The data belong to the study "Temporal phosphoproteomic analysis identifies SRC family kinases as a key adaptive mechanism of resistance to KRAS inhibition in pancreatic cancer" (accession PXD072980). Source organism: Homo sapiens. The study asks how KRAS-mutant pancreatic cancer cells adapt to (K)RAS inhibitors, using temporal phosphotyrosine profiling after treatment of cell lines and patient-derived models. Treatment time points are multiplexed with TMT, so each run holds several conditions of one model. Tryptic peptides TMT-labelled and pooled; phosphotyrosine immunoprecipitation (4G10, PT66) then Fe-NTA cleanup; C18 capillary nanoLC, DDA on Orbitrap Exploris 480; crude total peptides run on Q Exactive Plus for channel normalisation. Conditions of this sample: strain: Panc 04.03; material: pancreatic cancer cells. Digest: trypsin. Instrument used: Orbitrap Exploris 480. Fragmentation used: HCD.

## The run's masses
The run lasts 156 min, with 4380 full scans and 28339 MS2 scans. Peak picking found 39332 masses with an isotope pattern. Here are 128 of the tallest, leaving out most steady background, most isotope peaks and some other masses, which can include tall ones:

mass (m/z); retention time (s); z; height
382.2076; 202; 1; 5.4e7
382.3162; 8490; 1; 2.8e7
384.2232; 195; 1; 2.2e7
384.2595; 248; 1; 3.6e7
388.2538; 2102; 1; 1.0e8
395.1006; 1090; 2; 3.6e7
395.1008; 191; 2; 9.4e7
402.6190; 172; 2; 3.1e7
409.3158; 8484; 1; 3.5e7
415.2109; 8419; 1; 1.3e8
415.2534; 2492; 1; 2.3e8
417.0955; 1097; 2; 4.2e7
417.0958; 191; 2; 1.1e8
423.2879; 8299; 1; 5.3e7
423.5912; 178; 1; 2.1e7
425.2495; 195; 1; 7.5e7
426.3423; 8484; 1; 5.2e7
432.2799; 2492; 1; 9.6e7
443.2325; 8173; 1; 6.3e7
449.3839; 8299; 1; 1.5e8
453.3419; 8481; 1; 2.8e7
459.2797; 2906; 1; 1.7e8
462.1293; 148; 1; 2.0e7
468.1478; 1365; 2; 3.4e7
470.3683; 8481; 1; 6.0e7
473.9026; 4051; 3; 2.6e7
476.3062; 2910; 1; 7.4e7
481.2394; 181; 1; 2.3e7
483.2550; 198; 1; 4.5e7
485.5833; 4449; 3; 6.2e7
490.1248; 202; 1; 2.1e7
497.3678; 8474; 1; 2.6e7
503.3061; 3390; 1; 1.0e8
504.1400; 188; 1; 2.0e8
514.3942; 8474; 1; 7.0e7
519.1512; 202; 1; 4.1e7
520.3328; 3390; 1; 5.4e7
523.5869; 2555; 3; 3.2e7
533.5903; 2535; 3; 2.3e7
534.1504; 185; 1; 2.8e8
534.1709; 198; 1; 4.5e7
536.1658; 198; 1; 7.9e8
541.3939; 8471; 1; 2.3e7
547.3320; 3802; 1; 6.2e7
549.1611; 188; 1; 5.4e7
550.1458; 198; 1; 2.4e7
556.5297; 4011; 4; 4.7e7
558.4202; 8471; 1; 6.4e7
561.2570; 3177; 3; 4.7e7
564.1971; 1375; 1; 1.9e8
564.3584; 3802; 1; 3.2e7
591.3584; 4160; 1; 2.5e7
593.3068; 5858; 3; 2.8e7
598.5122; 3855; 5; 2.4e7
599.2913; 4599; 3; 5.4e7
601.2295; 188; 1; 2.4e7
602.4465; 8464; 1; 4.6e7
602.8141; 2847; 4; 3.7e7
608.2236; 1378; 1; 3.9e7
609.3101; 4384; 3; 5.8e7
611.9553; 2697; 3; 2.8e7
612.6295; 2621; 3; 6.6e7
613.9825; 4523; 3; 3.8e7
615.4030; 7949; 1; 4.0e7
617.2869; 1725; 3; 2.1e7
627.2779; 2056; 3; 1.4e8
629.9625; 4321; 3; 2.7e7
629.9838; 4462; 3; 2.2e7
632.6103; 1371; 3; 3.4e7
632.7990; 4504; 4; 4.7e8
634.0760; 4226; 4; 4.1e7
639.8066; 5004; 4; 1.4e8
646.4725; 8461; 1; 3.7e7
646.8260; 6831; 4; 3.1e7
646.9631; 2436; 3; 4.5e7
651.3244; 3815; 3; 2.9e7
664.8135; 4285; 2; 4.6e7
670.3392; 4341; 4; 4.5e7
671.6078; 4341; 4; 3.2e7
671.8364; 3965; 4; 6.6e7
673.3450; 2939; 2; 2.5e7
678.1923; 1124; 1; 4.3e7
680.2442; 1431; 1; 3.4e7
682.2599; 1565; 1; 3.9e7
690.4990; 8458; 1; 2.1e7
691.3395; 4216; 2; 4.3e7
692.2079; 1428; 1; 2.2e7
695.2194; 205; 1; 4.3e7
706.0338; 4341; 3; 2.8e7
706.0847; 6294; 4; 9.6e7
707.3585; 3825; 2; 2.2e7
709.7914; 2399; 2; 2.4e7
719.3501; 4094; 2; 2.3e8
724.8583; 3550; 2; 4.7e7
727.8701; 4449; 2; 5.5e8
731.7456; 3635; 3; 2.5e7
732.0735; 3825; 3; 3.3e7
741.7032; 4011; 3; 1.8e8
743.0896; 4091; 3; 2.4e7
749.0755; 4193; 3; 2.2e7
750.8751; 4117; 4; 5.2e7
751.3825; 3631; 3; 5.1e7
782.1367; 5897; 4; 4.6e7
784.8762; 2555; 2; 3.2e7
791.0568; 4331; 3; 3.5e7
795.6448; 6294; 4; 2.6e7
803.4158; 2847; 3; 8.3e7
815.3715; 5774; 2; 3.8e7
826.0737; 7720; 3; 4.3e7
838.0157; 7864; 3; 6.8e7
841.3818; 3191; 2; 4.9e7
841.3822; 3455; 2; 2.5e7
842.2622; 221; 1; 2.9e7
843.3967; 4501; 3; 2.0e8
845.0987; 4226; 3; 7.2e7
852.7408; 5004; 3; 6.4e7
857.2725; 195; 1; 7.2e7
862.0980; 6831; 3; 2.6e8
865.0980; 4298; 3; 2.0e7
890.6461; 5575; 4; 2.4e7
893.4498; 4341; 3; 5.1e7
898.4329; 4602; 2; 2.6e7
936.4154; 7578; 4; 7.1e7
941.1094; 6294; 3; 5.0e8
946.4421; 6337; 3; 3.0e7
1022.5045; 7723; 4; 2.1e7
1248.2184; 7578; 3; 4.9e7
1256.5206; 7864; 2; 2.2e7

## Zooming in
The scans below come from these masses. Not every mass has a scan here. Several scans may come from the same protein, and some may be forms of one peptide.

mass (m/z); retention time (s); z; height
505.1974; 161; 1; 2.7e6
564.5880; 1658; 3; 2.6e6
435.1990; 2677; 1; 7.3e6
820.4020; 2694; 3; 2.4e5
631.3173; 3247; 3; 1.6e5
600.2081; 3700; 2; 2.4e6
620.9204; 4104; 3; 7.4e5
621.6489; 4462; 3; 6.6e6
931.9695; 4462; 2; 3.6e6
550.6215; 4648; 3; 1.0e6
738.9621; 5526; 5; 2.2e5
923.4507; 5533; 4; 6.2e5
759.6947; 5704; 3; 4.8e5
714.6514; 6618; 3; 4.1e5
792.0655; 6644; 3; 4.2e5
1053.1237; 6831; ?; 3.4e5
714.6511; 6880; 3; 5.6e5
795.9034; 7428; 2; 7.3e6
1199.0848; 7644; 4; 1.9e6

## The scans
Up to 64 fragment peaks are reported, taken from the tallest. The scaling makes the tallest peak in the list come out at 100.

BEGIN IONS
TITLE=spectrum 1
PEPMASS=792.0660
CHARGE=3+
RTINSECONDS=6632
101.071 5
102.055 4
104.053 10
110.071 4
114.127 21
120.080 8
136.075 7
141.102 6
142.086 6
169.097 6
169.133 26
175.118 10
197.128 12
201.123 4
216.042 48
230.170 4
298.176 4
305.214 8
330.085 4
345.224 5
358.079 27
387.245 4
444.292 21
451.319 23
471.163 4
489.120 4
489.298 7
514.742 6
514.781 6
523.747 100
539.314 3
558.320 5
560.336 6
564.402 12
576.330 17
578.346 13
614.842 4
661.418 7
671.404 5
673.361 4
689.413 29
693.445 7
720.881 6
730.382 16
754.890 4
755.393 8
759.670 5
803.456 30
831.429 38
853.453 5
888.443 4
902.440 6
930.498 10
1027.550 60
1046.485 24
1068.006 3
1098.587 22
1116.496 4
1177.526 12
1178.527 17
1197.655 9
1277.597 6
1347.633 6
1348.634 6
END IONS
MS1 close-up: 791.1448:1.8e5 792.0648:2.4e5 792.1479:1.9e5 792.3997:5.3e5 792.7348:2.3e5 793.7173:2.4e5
Fragment ions:
175.12	y_1 +R
345.22	y_3 +GI
444.29	y_4 +V
673.36	y_6 +ND
730.38	y_7 +G
831.43	y_8 +T
930.50	y_9 +V
1027.55	y_10 +P
1098.59	y_11 +A
1197.66	y_12 +V
489.30	b_2 +[TMTpro]-PS
576.33	b_3 +S
689.41	b_4 +I
803.46	b_5 +N
1046.49	b_6 +Y[Phospho]
1177.53	b_7 +M
1347.63	b_9 +VA
558.32	b_3-H2O
671.40	b_4-H2O
661.42	a_4
141.10	int. AP-CO
169.10	int. AP
169.13	int. PV-CO
197.13	int. PV
201.12	int. SI
298.18	int. PVT
330.09	int. NY[Phospho]-CO
358.08	int. NY[Phospho]
471.16	int. INY[Phospho]
489.12	int. NY[Phospho]M
104.05	immonium M
136.08	immonium Y
216.04	immonium Y(ph)
305.21	whole tag
1178.53	b_7 isotope
1348.63	b_9 isotope
Match: [TMTpro]-PSSINY[Phospho]MVAPVTGNDVGIR [very strong]

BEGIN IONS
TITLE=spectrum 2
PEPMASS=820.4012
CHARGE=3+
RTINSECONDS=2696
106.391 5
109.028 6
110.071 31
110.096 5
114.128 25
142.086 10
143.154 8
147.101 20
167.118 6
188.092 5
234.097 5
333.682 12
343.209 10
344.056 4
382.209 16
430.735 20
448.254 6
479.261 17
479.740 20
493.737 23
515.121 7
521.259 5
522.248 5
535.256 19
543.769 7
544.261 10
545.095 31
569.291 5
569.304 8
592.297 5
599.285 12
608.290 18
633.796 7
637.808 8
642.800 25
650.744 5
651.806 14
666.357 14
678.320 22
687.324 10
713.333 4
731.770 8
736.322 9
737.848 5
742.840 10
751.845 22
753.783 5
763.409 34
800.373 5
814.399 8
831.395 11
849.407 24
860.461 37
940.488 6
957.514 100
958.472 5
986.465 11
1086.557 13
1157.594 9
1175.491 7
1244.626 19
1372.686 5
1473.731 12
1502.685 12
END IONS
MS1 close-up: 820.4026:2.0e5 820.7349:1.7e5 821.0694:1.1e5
Fragment ions:
343.21	y_3 +PAR
569.30	y_5 +PE
666.36	y_6 +P
333.68	y_6++
763.41	y_7 +P
382.21	y_7++
860.46	y_8 +P
430.74	y_8++
957.51	y_9 +P
479.26	y_9++
1086.56	y_10 +E
1157.59	y_11 +A
1244.63	y_12 +S
1372.69	y_13 +Q
1473.73	y_14 +T
736.32	b_3 +[TMTpro]-Y[Phospho]ST
849.41	b_4 +L
986.47	b_5 +H
493.74	b_5++
544.26	b_6++ +T
608.29	b_7++ +Q
651.81	b_8++ +S
687.32	b_9++ +A
1502.69	b_10 +E
751.85	b_10++
800.37	b_11++ +P
940.49	y_9-NH3
831.40	b_4-H2O
535.26	b_6-H2O++
599.29	b_7-H2O++
642.80	b_8-H2O++
678.32	b_9-H2O++
742.84	b_10-H2O++
958.47	a_5
814.40	precursor-H2O+++
110.07	immonium H
Match: [TMTpro]-Y[Phospho]STLHTQSAEPPPPPEPAR [very strong]

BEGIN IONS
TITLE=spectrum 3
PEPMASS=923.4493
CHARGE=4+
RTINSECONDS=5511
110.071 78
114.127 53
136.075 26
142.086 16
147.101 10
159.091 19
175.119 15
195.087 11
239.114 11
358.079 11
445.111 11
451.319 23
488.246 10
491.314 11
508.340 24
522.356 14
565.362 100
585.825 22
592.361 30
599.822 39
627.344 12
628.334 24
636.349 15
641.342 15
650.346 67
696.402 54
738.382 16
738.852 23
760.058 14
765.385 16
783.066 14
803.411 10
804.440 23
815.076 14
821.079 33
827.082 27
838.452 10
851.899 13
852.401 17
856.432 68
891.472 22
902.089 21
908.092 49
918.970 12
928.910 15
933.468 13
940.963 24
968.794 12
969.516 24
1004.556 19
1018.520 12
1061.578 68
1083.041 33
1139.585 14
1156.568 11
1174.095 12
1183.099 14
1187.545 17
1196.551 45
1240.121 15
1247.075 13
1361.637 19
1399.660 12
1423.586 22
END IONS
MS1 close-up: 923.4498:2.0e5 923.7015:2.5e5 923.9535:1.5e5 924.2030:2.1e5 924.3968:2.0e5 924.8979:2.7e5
Fragment ions:
451.32	y_1 +K[TMTpro]
508.34	y_2 +G
565.36	y_3 +G
696.40	y_4 +M
856.43	y_5 +C[Carbamidomethyl]
969.52	y_6 +I
1196.55	y_18++
1247.08	y_19++ +T
491.31	b_2 +[TMTpro]-SV
592.36	b_3 +T
804.44	b_5 +PD
891.47	b_6 +S
1004.56	b_7 +L
1061.58	b_8 +G
599.82	b_9++ +H
650.35	b_10++ +T
1018.52	b_17++
1083.04	b_18++ +E
1139.59	b_19++ +L
760.06	b_19+++
1183.10	b_20++ +S
1240.12	b_21++ +N
827.08	b_21+++
1361.64	b_22++ +Y[Phospho]
908.09	b_22+++
1187.55	y_18-H2O++
641.34	b_10-H2O++
1174.10	b_20-H2O++
195.09	int. GH
239.11	int. HT
358.08	int. NY[Phospho]
445.11	int. SNY[Phospho]
110.07	immonium H
136.08	immonium Y
Match: [TMTpro]-SVTPDSLGHTPPARGEEELSNY[Phospho]IC[Carbamidomethyl]MGGK[TMTpro] [very strong]

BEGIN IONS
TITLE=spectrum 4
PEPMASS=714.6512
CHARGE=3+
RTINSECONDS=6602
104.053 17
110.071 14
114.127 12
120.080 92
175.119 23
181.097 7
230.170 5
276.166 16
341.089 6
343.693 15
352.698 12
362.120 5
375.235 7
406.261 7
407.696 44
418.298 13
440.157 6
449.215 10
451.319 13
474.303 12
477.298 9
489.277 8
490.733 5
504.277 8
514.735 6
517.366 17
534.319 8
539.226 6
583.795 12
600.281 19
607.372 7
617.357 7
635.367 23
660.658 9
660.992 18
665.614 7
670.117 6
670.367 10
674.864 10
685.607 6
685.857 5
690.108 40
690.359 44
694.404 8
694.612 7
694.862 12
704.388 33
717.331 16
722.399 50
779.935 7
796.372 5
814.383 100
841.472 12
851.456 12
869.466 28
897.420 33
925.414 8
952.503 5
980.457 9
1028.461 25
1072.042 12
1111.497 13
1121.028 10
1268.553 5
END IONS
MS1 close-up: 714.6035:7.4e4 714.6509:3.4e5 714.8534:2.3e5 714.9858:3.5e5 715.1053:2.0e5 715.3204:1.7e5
Fragment ions:
175.12	y_1 +R
276.17	y_2 +T
375.24	y_3 +V
474.30	y_4 +V
717.33	y_5 +Y[Phospho]
814.38	y_6 +P
407.70	y_6++
406.26	b_1 +[TMTpro]-T
477.30	b_2 +A
534.32	b_3 +G
635.37	b_4 +T
722.40	b_5 +S
869.47	b_6 +F
796.37	y_6-H2O
897.42	y_7-H3PO4
449.22	y_7-H3PO4++
1028.46	y_8-H3PO4
514.74	y_8-H3PO4++
617.36	b_4-H2O
704.39	b_5-H2O
851.46	b_6-H2O
952.50	b_7-CH4SO
607.37	a_4
694.40	a_5
841.47	a_6
341.09	int. PY[Phospho]
440.16	int. PY[Phospho]V
539.23	int. PY[Phospho]VV
104.05	immonium M
120.08	immonium F
Match: [TMTpro]-TAGTSFM[Oxidation]MT[Phospho]PY[Phospho]VVTR [very strong]

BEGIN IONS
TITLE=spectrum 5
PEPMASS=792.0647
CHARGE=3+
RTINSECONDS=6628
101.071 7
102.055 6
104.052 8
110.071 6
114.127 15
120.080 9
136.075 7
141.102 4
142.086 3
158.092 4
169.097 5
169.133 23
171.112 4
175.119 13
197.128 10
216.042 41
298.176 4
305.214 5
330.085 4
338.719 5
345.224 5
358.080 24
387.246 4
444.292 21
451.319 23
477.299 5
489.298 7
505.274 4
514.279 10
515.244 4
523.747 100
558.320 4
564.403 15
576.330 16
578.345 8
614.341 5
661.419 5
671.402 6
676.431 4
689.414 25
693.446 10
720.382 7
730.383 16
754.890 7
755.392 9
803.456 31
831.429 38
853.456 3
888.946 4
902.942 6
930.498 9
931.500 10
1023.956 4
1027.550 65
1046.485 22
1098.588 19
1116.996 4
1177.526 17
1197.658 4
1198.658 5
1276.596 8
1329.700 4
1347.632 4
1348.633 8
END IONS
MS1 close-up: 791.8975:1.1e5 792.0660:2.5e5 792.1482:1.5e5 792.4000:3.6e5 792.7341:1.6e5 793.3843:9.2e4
The same precursor as scan 1 and at about the same time. The peaks in common include scan 1's y_3, y_4, y_7, y_8, y_9, y_10, y_11 and y_12.
Fragment ions:
175.12	y_1 +R
345.22	y_3 +GI
444.29	y_4 +V
730.38	y_7 +GND
831.43	y_8 +T
930.50	y_9 +V
1027.55	y_10 +P
514.28	y_10++
1098.59	y_11 +A
1197.66	y_12 +V
489.30	b_2 +[TMTpro]-PS
576.33	b_3 +S
689.41	b_4 +I
803.46	b_5 +N
1046.49	b_6 +Y[Phospho]
1177.53	b_7 +M
1276.60	b_8 +V
1347.63	b_9 +A
158.09	y_1-NH3
505.27	y_10-H2O++
558.32	b_3-H2O
671.40	b_4-H2O
661.42	a_4
141.10	int. AP-CO
169.10	int. AP
169.13	int. PV-CO
171.11	int. VA
197.13	int. PV
298.18	int. PVT
330.09	int. NY[Phospho]-CO
358.08	int. NY[Phospho]
104.05	immonium M
136.08	immonium Y
216.04	immonium Y(ph)
305.21	whole tag
931.50	y_9 isotope
1198.66	y_12 isotope
Match: [TMTpro]-PSSINY[Phospho]MVAPVTGNDVGIR [very strong]

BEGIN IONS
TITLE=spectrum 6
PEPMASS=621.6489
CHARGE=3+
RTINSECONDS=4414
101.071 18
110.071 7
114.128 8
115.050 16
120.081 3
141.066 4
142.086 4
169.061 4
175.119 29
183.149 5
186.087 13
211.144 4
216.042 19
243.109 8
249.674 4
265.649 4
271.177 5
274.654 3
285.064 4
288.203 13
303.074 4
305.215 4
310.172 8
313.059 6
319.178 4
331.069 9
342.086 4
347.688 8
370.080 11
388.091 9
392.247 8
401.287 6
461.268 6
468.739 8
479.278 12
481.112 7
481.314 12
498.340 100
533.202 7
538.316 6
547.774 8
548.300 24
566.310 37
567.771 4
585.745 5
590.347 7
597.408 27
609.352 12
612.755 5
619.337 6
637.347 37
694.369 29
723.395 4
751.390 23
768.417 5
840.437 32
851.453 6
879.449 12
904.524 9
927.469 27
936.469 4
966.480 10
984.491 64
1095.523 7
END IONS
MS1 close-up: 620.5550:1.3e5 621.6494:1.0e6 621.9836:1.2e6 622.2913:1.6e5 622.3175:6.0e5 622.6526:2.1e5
Fragment ions:
175.12	y_1 +R
288.20	y_2 +L
401.29	y_3 +L
498.34	y_4 +P
249.67	y_4++
597.41	y_5 +V
840.44	y_6 +Y[Phospho]
927.47	y_7 +S
984.49	y_8 +G
392.25	b_1 +[TMTpro]-S
479.28	b_2 +S
566.31	b_3 +S
637.35	b_4 +A
694.37	b_5 +G
751.39	b_6 +G
879.45	b_7 +Q
936.47	b_8 +G
271.18	y_2-NH3
481.31	y_4-NH3
966.48	y_8-H2O
1095.52	y_9-NH3
547.77	y_9-H2O++
461.27	b_2-H2O
548.30	b_3-H2O
619.34	b_4-H2O
538.32	a_3
609.35	a_4
723.40	a_6
851.45	a_7
115.05	int. GG
183.15	int. PL-CO
186.09	int. GQ
211.14	int. PL
243.11	int. GGQ
303.07	int. SY[Phospho]-CO
313.06	int. SY[Phospho]-H2O
331.07	int. SY[Phospho]
370.08	int. GSY[Phospho]-H2O
388.09	int. GSY[Phospho]
101.07	immonium Q
216.04	immonium Y(ph)
305.22	whole tag
Match: [TMTpro]-SSSAGGQGSY[Phospho]VPLLR [very strong]

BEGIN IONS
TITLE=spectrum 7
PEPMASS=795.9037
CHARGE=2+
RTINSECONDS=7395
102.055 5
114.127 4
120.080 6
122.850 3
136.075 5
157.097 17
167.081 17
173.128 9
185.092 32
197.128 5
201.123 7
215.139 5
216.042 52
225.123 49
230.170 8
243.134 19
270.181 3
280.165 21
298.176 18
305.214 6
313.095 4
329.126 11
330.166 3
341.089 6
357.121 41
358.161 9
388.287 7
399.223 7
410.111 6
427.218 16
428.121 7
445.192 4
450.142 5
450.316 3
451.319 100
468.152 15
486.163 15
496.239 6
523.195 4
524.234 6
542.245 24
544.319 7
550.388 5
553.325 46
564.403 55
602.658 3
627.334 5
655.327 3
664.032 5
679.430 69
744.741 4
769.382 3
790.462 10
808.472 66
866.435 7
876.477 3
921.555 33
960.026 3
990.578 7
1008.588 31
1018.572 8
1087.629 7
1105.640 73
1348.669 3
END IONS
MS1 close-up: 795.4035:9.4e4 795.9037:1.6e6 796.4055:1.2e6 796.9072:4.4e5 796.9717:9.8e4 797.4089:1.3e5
Fragment ions:
451.32	y_1 +K[TMTpro]
564.40	y_2 +L
679.43	y_3 +D
808.47	y_4 +E
921.56	y_5 +L
1008.59	y_6 +S
1105.64	y_7 +P
553.33	y_7++
1348.67	y_8 +Y[Phospho]
243.13	b_2 +[Acetyl]-SL
486.16	b_3 +Y[Phospho]
790.46	y_4-H2O
990.58	y_6-H2O
1087.63	y_7-H2O
544.32	y_7-H2O++
225.12	b_2-H2O
468.15	b_3-H2O
102.06	a_1
215.14	a_2
157.10	int. PS-CO
167.08	int. PS-H2O
173.13	int. SL-CO
185.09	int. PS
201.12	int. SL
280.17	int. PSL-H2O
298.18	int. PSL
313.10	int. Y[Phospho]P-CO
329.13	int. LY[Phospho]-CO
330.17	int. SLE
341.09	int. Y[Phospho]P
357.12	int. LY[Phospho]
358.16	int. LED
410.11	int. Y[Phospho]PS-H2O
427.22	int. PSLE
428.12	int. Y[Phospho]PS
445.19	int. SLED
542.25	int. PSLED
655.33	int. PSLEDL
136.08	immonium Y
216.04	immonium Y(ph)
305.21	whole tag
Match: [Acetyl]-SLY[Phospho]PSLEDLK[TMTpro] [very strong]

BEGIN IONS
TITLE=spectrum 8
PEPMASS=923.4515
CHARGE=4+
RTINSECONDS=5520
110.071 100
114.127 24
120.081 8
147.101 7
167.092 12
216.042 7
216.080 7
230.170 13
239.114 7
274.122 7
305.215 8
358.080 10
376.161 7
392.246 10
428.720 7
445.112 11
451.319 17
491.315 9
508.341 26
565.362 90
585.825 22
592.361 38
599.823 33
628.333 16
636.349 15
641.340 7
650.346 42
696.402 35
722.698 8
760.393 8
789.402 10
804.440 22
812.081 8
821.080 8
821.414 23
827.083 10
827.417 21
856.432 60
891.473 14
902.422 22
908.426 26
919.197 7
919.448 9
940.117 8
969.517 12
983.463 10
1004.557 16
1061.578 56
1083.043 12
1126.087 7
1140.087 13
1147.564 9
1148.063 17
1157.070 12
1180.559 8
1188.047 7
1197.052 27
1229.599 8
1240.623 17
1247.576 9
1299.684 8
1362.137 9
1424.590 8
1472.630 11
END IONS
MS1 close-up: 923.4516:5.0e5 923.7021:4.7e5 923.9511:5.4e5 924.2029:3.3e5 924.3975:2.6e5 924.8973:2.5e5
Same precursor as scan 3 and at about the same time. A modification may sit on another residue here, which would move the fragments between the two sites. The peaks in common include scan 3's b_10++, b_18++, y_1, y_2, y_3, y_4, y_5 and y_6.
Fragment ions:
451.32	y_1 +K[TMTpro]
508.34	y_2 +G
565.36	y_3 +G
696.40	y_4 +M
856.43	y_5 +C[Carbamidomethyl]
428.72	y_5++
969.52	y_6 +I
392.25	b_1 +[TMTpro]-S
491.32	b_2 +V
592.36	b_3 +T
804.44	b_5 +PD
891.47	b_6 +S
1004.56	b_7 +L
1061.58	b_8 +G
599.82	b_9++ +H
1299.68	b_10 +T
650.35	b_10++
1083.04	b_18++
1229.60	y_8-NH3
908.43	y_13-H3PO4++
1147.56	y_18-H3PO4++
1188.05	y_18-NH3++
641.34	b_10-H2O++
919.20	precursor-NH3++++
239.11	int. HT
274.12	int. IC[Carbamidomethyl]
445.11	int. S[Phospho]NY
110.07	immonium H
305.22	whole tag
919.45	precursor-NH3++++ isotope
1148.06	y_18-H3PO4++ isotope
Match: [TMTpro]-SVTPDSLGHTPPARGEEELS[Phospho]NYIC[Carbamidomethyl]MGGK[TMTpro] [strong] or [TMTpro]-SVTPDSLGHTPPARGEEELSNY[Phospho]IC[Carbamidomethyl]MGGK[TMTpro] [very weak]

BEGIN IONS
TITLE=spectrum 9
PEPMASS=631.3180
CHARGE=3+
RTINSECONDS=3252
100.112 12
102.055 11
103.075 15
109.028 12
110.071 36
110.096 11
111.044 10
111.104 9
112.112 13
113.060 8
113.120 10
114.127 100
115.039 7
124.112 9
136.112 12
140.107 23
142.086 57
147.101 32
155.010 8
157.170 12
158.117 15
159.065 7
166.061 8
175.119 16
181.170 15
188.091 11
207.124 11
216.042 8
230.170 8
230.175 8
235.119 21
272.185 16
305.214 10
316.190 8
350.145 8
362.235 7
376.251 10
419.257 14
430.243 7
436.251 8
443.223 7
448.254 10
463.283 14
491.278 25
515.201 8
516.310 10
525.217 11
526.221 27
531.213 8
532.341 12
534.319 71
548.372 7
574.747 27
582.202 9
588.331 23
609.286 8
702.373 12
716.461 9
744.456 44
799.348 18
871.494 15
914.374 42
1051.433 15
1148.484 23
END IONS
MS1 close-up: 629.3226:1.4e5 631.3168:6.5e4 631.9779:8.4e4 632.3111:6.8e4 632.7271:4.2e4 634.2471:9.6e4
Fragment ions:
175.12	y_1 +R
515.20	y_3 +Y[Phospho]P
799.35	y_6 +GNL
914.37	y_7 +D
1051.43	y_8 +H
526.22	y_8++
1148.48	y_9 +P
574.75	y_9++
376.25	b_1 +[TMTpro]-A
463.28	b_2 +S
534.32	b_3 +A
744.46	b_5 +PI
516.31	b_3-H2O
716.46	a_5
350.15	int. PHD
110.07	immonium H
216.04	immonium Y(ph)
305.21	whole tag
Match: [TMTpro]-ASAPIPHDGNLY[Phospho]PR [very strong]

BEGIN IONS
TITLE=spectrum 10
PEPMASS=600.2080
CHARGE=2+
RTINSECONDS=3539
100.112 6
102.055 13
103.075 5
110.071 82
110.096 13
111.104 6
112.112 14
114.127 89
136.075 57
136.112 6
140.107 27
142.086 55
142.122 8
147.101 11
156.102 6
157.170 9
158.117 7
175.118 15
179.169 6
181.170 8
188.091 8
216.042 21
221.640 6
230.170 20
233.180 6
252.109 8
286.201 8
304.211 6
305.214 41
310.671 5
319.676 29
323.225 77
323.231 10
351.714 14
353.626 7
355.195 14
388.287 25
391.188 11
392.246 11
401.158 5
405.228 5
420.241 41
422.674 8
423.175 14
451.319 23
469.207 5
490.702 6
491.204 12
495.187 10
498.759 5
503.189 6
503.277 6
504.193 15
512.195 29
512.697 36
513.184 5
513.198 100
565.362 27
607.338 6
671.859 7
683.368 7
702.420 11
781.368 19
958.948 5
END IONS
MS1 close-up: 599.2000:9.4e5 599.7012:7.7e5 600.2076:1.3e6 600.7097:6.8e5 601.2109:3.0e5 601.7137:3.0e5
Fragment ions: none
Match: unassigned

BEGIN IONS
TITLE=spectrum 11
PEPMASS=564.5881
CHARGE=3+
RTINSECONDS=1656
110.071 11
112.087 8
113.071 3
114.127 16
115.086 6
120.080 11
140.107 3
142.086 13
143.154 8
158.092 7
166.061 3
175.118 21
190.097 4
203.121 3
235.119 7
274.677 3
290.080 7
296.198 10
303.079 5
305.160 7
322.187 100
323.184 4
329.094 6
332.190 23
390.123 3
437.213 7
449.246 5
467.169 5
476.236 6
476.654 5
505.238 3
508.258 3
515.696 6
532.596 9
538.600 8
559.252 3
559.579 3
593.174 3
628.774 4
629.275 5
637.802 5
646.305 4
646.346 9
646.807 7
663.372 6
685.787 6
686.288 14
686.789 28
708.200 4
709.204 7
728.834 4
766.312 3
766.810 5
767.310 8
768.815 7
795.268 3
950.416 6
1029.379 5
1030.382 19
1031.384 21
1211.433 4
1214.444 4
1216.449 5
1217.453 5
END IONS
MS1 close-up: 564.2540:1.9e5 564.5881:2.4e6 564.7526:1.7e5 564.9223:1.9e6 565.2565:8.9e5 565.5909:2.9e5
Fragment ions:
175.12	y_1 +R
322.19	y_2 +F
437.21	y_3 +D
795.27	y_5 +Y[Phospho]D
1029.38	y_7 +PH
274.68	b_2++ +[TMTpro]-SR
663.37	b_3 +D
332.19	b_3++
449.25	b_5++ +PH
685.79	b_8++ +Y[Phospho]DD
158.09	y_1-NH3
305.16	y_2-NH3
646.35	b_3-NH3
323.18	b_3-H2O++
235.12	int. PH
593.17	int. DPHY[Phospho]
708.20	int. PHY[Phospho]DD
110.07	immonium H
112.09	immonium R-NH3
120.08	immonium F
Match: [TMTpro]-SRDPHY[Phospho]DDFR [very strong]

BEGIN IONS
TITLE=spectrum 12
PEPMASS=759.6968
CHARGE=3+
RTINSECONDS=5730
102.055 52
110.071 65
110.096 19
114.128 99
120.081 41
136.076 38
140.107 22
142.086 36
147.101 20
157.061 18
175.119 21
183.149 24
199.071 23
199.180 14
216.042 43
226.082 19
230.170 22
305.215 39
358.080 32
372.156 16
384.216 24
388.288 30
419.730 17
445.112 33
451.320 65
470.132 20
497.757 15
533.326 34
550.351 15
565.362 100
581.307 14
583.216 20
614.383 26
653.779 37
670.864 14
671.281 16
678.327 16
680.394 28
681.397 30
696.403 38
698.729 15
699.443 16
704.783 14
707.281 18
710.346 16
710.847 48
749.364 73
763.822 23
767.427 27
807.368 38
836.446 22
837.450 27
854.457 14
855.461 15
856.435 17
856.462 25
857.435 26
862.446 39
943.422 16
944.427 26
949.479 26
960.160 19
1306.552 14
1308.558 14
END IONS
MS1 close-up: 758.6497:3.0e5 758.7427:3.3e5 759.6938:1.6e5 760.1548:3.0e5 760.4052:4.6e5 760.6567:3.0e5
Fragment ions:
451.32	y_1 +K[TMTpro]
565.36	y_3 +GG
696.40	y_4 +M
856.44	y_5 +C[Carbamidomethyl]
749.36	b_4
862.45	b_5 +L
949.48	b_6 +S
1306.55	b_8 +NY[Phospho]
445.11	int. SNY[Phospho]
102.06	immonium E
136.08	immonium Y
216.04	immonium Y(ph)
305.22	whole tag
857.44	y_5 isotope
Match: [TMTpro]-GEEELSNY[Phospho]IC[Carbamidomethyl]MGGK[TMTpro] at M+2 [very strong]

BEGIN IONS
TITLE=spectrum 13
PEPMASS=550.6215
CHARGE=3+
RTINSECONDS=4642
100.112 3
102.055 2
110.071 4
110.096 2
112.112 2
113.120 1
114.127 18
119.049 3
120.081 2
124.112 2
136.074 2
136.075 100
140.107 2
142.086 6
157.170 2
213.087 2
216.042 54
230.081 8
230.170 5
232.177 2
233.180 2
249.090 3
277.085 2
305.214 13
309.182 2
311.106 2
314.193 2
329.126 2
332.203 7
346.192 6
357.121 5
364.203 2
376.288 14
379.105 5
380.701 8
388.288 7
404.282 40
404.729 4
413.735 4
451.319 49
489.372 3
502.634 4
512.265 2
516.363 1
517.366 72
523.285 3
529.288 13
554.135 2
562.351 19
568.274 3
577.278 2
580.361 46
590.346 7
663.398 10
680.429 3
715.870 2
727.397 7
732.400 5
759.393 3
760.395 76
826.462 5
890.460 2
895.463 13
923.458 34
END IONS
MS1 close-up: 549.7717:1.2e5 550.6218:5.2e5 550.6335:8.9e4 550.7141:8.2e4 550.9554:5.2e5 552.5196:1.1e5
Fragment ions:
451.32	y_1 +K[TMTpro]
580.36	y_2 +E
727.40	y_3 +M[Oxidation]
364.20	y_3++
890.46	y_4 +Y
404.28	b_1 +[TMTpro]-V
517.37	b_2 +L
760.40	b_3 +Y[Phospho]
923.46	b_4 +Y
562.35	y_2-H2O
663.40	y_3-CH4SO
332.20	y_3-CH4SO++
826.46	y_4-CH4SO
376.29	a_1
489.37	a_2
732.40	a_3
895.46	a_4
529.29	precursor-CH4SO+++
249.09	int. M[Oxidation]E-CO
277.09	int. M[Oxidation]E
311.11	int. YM[Oxidation]
329.13	int. LY[Phospho]-CO
357.12	int. LY[Phospho]
554.14	int. Y[Phospho]YM[Oxidation]
102.06	immonium E
136.08	immonium Y
216.04	immonium Y(ph)
305.21	whole tag
Match: [TMTpro]-VLY[Phospho]YM[Oxidation]EK[TMTpro] [very strong]

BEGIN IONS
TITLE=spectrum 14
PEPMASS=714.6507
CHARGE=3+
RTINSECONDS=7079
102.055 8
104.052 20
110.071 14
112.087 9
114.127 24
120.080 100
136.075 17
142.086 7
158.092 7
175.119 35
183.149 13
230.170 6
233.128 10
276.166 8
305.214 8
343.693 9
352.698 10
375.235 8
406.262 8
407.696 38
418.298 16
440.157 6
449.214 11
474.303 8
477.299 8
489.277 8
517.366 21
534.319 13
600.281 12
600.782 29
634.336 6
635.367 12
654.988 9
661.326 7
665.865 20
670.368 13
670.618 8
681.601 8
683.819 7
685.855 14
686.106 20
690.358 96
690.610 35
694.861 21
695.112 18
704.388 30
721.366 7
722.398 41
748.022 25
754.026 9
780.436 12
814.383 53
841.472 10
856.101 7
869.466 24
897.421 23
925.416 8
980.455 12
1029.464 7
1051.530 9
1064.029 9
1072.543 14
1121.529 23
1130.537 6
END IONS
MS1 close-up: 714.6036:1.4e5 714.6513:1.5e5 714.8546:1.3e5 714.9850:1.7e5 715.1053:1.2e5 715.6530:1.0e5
Same precursor as scan 4, but 8 min later. A modification may sit on another residue here, which would move the fragments between the two sites. The peaks in common include scan 4's b_5, b_6, y_1, y_2, y_3, y_4, y_6 and y_6++.
Fragment ions:
175.12	y_1 +R
276.17	y_2 +T
375.24	y_3 +V
474.30	y_4 +V
814.38	y_6 +PY[Phospho]
407.70	y_6++
406.26	b_1 +[TMTpro]-T
477.30	b_2 +A
534.32	b_3 +G
635.37	b_4 +T
722.40	b_5 +S
869.47	b_6 +F
158.09	y_1-NH3
897.42	y_7-H3PO4
449.21	y_7-H3PO4++
704.39	b_5-H2O
841.47	a_6
440.16	int. PY[Phospho]V
104.05	immonium M
112.09	immonium R-NH3
120.08	immonium F
136.08	immonium Y
305.21	whole tag
Match: [TMTpro]-TAGTSFMM[Oxidation]T[Phospho]PY[Phospho]VVTR [weak] or [TMTpro]-TAGTSFM[Oxidation]MT[Phospho]PY[Phospho]VVTR [weak]

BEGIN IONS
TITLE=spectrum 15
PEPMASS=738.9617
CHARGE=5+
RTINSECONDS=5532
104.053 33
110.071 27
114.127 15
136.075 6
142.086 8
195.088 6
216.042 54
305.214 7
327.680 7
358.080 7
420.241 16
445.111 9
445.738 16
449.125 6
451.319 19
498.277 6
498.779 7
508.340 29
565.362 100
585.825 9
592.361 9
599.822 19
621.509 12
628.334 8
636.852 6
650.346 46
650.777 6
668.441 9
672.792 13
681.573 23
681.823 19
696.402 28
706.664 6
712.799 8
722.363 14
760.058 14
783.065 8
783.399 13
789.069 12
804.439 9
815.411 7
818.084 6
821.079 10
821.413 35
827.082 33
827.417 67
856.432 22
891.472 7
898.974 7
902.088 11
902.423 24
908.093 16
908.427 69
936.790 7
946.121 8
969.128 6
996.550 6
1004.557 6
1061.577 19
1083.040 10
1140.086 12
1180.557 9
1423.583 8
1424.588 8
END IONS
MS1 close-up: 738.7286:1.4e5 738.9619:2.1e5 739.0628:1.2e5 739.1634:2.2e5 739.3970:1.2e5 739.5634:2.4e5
The same neutral mass as scan 3, at another charge and at about the same time. Recurring here: that scan's b_19+++, b_21+++, b_22+++, y_1, y_2, y_3, y_4 and y_5.
Fragment ions:
451.32	y_1 +K[TMTpro]
508.34	y_2 +G
565.36	y_3 +G
696.40	y_4 +M
856.43	y_5 +C[Carbamidomethyl]
592.36	b_3 +[TMTpro]-SVT
804.44	b_5 +PD
891.47	b_6 +S
1004.56	b_7 +L
1061.58	b_8 +G
599.82	b_9++ +H
650.35	b_10++ +T
1083.04	b_18++
722.36	b_18+++
760.06	b_19+++ +L
789.07	b_20+++ +S
827.08	b_21+++ +N
908.09	b_22+++ +Y[Phospho]
195.09	int. GH
358.08	int. NY[Phospho]
445.11	int. SNY[Phospho]
104.05	immonium M
110.07	immonium H
136.08	immonium Y
216.04	immonium Y(ph)
305.21	whole tag
827.42	b_21+++ isotope
Match: [TMTpro]-SVTPDSLGHTPPARGEEELSNY[Phospho]IC[Carbamidomethyl]MGGK[TMTpro] [strong]

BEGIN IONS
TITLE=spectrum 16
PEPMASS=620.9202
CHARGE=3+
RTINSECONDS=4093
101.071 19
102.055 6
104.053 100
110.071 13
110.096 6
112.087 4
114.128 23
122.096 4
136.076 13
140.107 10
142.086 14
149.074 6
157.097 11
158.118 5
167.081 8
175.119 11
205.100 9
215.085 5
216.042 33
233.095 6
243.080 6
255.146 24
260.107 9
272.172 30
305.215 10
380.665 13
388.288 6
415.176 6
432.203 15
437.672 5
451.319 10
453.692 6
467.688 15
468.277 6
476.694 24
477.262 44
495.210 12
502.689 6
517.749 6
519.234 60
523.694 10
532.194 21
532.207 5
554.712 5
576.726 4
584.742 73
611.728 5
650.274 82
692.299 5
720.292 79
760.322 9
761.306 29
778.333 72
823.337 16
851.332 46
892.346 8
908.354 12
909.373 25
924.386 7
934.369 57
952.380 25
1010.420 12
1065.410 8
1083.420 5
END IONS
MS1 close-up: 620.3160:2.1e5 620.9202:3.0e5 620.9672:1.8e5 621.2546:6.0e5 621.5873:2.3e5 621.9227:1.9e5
Fragment ions:
175.12	y_1 +R
272.17	y_2 +P
432.20	y_3 +C[Carbamidomethyl]
519.23	y_4 +S
650.27	y_5 +M
778.33	y_6 +Q
909.37	y_7 +M
1010.42	y_8 +T
477.26	b_2 +[TMTpro]-GD
720.29	b_3 +Y[Phospho]
851.33	b_4 +M
952.38	b_5 +T
1083.42	b_6 +M
255.15	y_2-NH3
415.18	y_3-NH3
760.32	y_6-H2O
761.31	y_6-NH3
380.67	y_6-H2O++
892.35	y_7-NH3
934.37	b_5-H2O
1065.41	b_6-H2O
692.30	a_3
823.34	a_4
924.39	a_5
205.10	int. MT-CO
215.09	int. MT-H2O
233.10	int. MT
260.11	int. MQ
101.07	immonium Q
104.05	immonium M
112.09	immonium R-NH3
136.08	immonium Y
216.04	immonium Y(ph)
305.22	whole tag
Match: [TMTpro]-GDY[Phospho]MTMQMSC[Carbamidomethyl]PR [very strong]

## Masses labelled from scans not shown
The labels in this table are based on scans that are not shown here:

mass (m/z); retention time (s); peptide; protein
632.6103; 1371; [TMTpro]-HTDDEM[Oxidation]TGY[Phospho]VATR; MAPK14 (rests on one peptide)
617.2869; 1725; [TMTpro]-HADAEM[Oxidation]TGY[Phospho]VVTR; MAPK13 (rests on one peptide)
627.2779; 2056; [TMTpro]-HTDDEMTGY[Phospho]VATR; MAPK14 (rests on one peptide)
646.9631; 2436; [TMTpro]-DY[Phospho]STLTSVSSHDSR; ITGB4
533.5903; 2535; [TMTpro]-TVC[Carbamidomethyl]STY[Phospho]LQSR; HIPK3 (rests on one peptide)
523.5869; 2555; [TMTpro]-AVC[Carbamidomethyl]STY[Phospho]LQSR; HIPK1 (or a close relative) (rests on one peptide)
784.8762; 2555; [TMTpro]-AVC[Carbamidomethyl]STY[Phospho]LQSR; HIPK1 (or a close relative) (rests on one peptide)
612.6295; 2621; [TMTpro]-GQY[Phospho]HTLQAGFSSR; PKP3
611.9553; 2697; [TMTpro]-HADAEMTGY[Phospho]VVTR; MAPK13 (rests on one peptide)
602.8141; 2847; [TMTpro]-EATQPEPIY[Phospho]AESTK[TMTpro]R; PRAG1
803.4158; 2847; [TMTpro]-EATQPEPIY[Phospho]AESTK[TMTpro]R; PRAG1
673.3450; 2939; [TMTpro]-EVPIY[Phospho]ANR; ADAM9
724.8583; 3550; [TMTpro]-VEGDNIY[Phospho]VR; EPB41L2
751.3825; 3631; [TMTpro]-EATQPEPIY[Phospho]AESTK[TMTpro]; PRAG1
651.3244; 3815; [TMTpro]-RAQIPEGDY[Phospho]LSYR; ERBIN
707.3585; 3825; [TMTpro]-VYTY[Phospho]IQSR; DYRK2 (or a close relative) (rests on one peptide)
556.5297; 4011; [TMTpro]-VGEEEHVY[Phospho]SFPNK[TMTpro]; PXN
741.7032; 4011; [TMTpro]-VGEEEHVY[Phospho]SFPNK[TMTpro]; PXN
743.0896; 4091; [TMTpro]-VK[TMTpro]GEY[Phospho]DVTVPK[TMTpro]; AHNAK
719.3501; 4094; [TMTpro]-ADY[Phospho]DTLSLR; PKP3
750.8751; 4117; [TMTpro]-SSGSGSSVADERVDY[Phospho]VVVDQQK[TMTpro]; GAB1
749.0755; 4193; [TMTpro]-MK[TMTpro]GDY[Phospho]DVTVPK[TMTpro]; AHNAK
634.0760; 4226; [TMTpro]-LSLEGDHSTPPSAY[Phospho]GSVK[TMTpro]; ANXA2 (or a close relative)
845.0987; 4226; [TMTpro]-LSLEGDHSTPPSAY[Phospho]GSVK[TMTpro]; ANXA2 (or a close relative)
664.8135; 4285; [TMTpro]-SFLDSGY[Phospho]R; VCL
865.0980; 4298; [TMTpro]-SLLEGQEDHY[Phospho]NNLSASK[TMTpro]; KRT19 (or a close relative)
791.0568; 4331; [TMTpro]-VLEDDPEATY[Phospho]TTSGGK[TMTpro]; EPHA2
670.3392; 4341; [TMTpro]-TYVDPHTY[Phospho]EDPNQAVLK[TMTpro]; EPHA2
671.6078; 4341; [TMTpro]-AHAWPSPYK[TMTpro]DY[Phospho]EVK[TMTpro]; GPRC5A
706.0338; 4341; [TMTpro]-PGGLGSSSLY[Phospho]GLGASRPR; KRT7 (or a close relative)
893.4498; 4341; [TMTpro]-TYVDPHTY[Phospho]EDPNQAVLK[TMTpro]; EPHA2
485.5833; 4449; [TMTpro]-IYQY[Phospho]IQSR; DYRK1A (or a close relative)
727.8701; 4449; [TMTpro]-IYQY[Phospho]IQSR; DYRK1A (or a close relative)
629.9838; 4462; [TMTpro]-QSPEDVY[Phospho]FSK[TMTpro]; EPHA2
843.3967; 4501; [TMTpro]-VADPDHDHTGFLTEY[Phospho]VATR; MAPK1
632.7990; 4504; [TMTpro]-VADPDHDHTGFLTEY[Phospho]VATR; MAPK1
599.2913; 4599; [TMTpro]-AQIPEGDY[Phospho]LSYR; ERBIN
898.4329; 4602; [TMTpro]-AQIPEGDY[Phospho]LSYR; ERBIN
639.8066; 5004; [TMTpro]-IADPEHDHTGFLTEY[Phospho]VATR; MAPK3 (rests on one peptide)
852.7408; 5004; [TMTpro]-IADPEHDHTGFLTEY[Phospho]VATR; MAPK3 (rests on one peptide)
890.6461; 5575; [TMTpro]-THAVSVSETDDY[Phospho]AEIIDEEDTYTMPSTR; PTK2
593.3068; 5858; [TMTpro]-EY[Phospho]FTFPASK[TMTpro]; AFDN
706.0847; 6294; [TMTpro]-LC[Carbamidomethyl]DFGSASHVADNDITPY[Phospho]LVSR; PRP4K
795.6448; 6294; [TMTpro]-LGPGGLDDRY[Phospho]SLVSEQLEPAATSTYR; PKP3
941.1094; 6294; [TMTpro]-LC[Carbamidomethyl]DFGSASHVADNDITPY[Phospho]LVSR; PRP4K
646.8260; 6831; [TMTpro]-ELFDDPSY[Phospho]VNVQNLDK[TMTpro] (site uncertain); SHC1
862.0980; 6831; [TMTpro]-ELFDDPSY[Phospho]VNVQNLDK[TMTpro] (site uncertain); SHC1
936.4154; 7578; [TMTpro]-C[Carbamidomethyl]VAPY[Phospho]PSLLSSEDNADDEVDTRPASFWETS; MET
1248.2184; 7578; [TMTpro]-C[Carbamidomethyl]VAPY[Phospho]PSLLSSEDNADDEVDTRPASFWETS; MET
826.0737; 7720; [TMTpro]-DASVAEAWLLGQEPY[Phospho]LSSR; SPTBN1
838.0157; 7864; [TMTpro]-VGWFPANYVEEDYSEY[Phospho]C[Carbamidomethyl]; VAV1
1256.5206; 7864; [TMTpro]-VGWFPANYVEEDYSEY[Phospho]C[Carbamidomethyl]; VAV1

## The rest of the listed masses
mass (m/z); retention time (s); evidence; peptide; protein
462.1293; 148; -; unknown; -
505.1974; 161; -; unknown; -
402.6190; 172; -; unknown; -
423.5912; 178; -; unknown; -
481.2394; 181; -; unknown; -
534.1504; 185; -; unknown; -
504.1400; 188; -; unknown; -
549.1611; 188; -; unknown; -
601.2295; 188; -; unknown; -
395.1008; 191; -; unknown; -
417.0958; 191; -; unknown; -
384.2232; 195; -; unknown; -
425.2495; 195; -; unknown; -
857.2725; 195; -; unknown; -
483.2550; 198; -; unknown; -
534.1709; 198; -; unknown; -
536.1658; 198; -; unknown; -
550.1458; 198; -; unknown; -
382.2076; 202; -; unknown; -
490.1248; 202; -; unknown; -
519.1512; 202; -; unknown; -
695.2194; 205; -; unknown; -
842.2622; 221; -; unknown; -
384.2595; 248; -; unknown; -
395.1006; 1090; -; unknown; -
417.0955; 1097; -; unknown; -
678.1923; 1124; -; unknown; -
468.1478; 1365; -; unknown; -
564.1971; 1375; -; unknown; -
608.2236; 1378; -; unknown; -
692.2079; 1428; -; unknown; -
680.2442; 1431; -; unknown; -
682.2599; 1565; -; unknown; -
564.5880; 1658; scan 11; [TMTpro]-SRDPHY[Phospho]DDFR; LSR
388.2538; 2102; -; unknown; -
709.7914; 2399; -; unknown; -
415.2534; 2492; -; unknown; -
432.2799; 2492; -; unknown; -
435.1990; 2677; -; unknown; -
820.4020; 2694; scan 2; [TMTpro]-Y[Phospho]STLHTQSAEPPPPPEPAR; CD99L2
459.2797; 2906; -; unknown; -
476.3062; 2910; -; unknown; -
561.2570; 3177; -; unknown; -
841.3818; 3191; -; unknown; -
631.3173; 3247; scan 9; [TMTpro]-ASAPIPHDGNLY[Phospho]PR; SDCBP
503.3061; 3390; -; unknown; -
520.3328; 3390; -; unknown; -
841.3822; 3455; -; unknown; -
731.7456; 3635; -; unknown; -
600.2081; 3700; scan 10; unknown; -
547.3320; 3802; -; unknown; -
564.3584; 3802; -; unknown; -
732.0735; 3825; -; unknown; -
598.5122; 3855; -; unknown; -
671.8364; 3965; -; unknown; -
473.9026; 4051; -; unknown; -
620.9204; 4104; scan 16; [TMTpro]-GDY[Phospho]MTMQMSC[Carbamidomethyl]PR; IRS1
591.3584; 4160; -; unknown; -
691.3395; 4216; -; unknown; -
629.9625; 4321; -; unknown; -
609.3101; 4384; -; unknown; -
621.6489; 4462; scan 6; [TMTpro]-SSSAGGQGSY[Phospho]VPLLR; LSR
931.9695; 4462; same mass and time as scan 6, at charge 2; [TMTpro]-SSSAGGQGSY[Phospho]VPLLR; LSR
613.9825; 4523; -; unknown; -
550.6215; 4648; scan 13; [TMTpro]-VLY[Phospho]YM[Oxidation]EK[TMTpro]; LSR
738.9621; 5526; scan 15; [TMTpro]-SVTPDSLGHTPPARGEEELSNY[Phospho]IC[Carbamidomethyl]MGGK[TMTpro]; IRS1
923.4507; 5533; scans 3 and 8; [TMTpro]-SVTPDSLGHTPPARGEEELSNY[Phospho]IC[Carbamidomethyl]MGGK[TMTpro]; IRS1
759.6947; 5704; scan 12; [TMTpro]-GEEELSNY[Phospho]IC[Carbamidomethyl]MGGK[TMTpro] at M+2; IRS1
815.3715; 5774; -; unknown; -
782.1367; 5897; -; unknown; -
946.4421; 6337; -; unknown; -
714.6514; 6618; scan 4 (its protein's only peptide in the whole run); [TMTpro]-TAGTSFM[Oxidation]MT[Phospho]PY[Phospho]VVTR; MAPK8 (or a close relative) (rests on one peptide)
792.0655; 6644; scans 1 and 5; [TMTpro]-PSSINY[Phospho]MVAPVTGNDVGIR; SDCBP
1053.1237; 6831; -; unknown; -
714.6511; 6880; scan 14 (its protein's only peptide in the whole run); [TMTpro]-TAGTSFMM[Oxidation]T[Phospho]PY[Phospho]VVTR (site uncertain); MAPK8 (or a close relative) (rests on one peptide)
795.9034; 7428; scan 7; [Acetyl]-SLY[Phospho]PSLEDLK[TMTpro]; SDCBP (or a close relative)
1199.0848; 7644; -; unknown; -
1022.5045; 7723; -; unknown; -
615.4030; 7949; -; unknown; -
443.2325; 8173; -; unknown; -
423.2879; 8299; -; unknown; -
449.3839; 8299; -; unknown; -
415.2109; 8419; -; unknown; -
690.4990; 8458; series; probably an ethoxylated polymer, in a series with steps of C2H4O; -
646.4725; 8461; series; probably an ethoxylated polymer, in a series with steps of C2H4O; -
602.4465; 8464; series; probably an ethoxylated polymer, in a series with steps of C2H4O; -
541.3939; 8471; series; probably an ethoxylated polymer, in a series with steps of C2H4O; -
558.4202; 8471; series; probably an ethoxylated polymer, in a series with steps of C2H4O; -
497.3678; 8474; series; probably an ethoxylated polymer, in a series with steps of C2H4O; -
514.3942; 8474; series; probably an ethoxylated polymer, in a series with steps of C2H4O; -
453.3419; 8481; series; probably an ethoxylated polymer, in a series with steps of C2H4O; -
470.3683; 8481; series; probably an ethoxylated polymer, in a series with steps of C2H4O; -
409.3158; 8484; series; probably an ethoxylated polymer, in a series with steps of C2H4O; -
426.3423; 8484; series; probably an ethoxylated polymer, in a series with steps of C2H4O; -
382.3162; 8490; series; probably an ethoxylated polymer, in a series with steps of C2H4O; -

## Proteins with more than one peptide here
- Scans 1, 5, 7 and 9: 3 peptides of Syntenin-1 (SDCBP, O00560). These scans cover residues 2-11, 35-48 and 86-104 of its 298 residues. 1 of the peptides could also come from a close relative.
- Scans 3, 8, 12, 15 and 16: 3 peptides of Insulin receptor substrate 1 (IRS1, P35568). These scans cover residues 444-471 and 987-998 of its 1242 residues.
- Scans 6, 11 and 13: 3 peptides of Lipolysis-stimulated lipoprotein receptor (LSR, Q86X29). These scans cover residues 363-377, 404-410 and 546-555 of its 649 residues.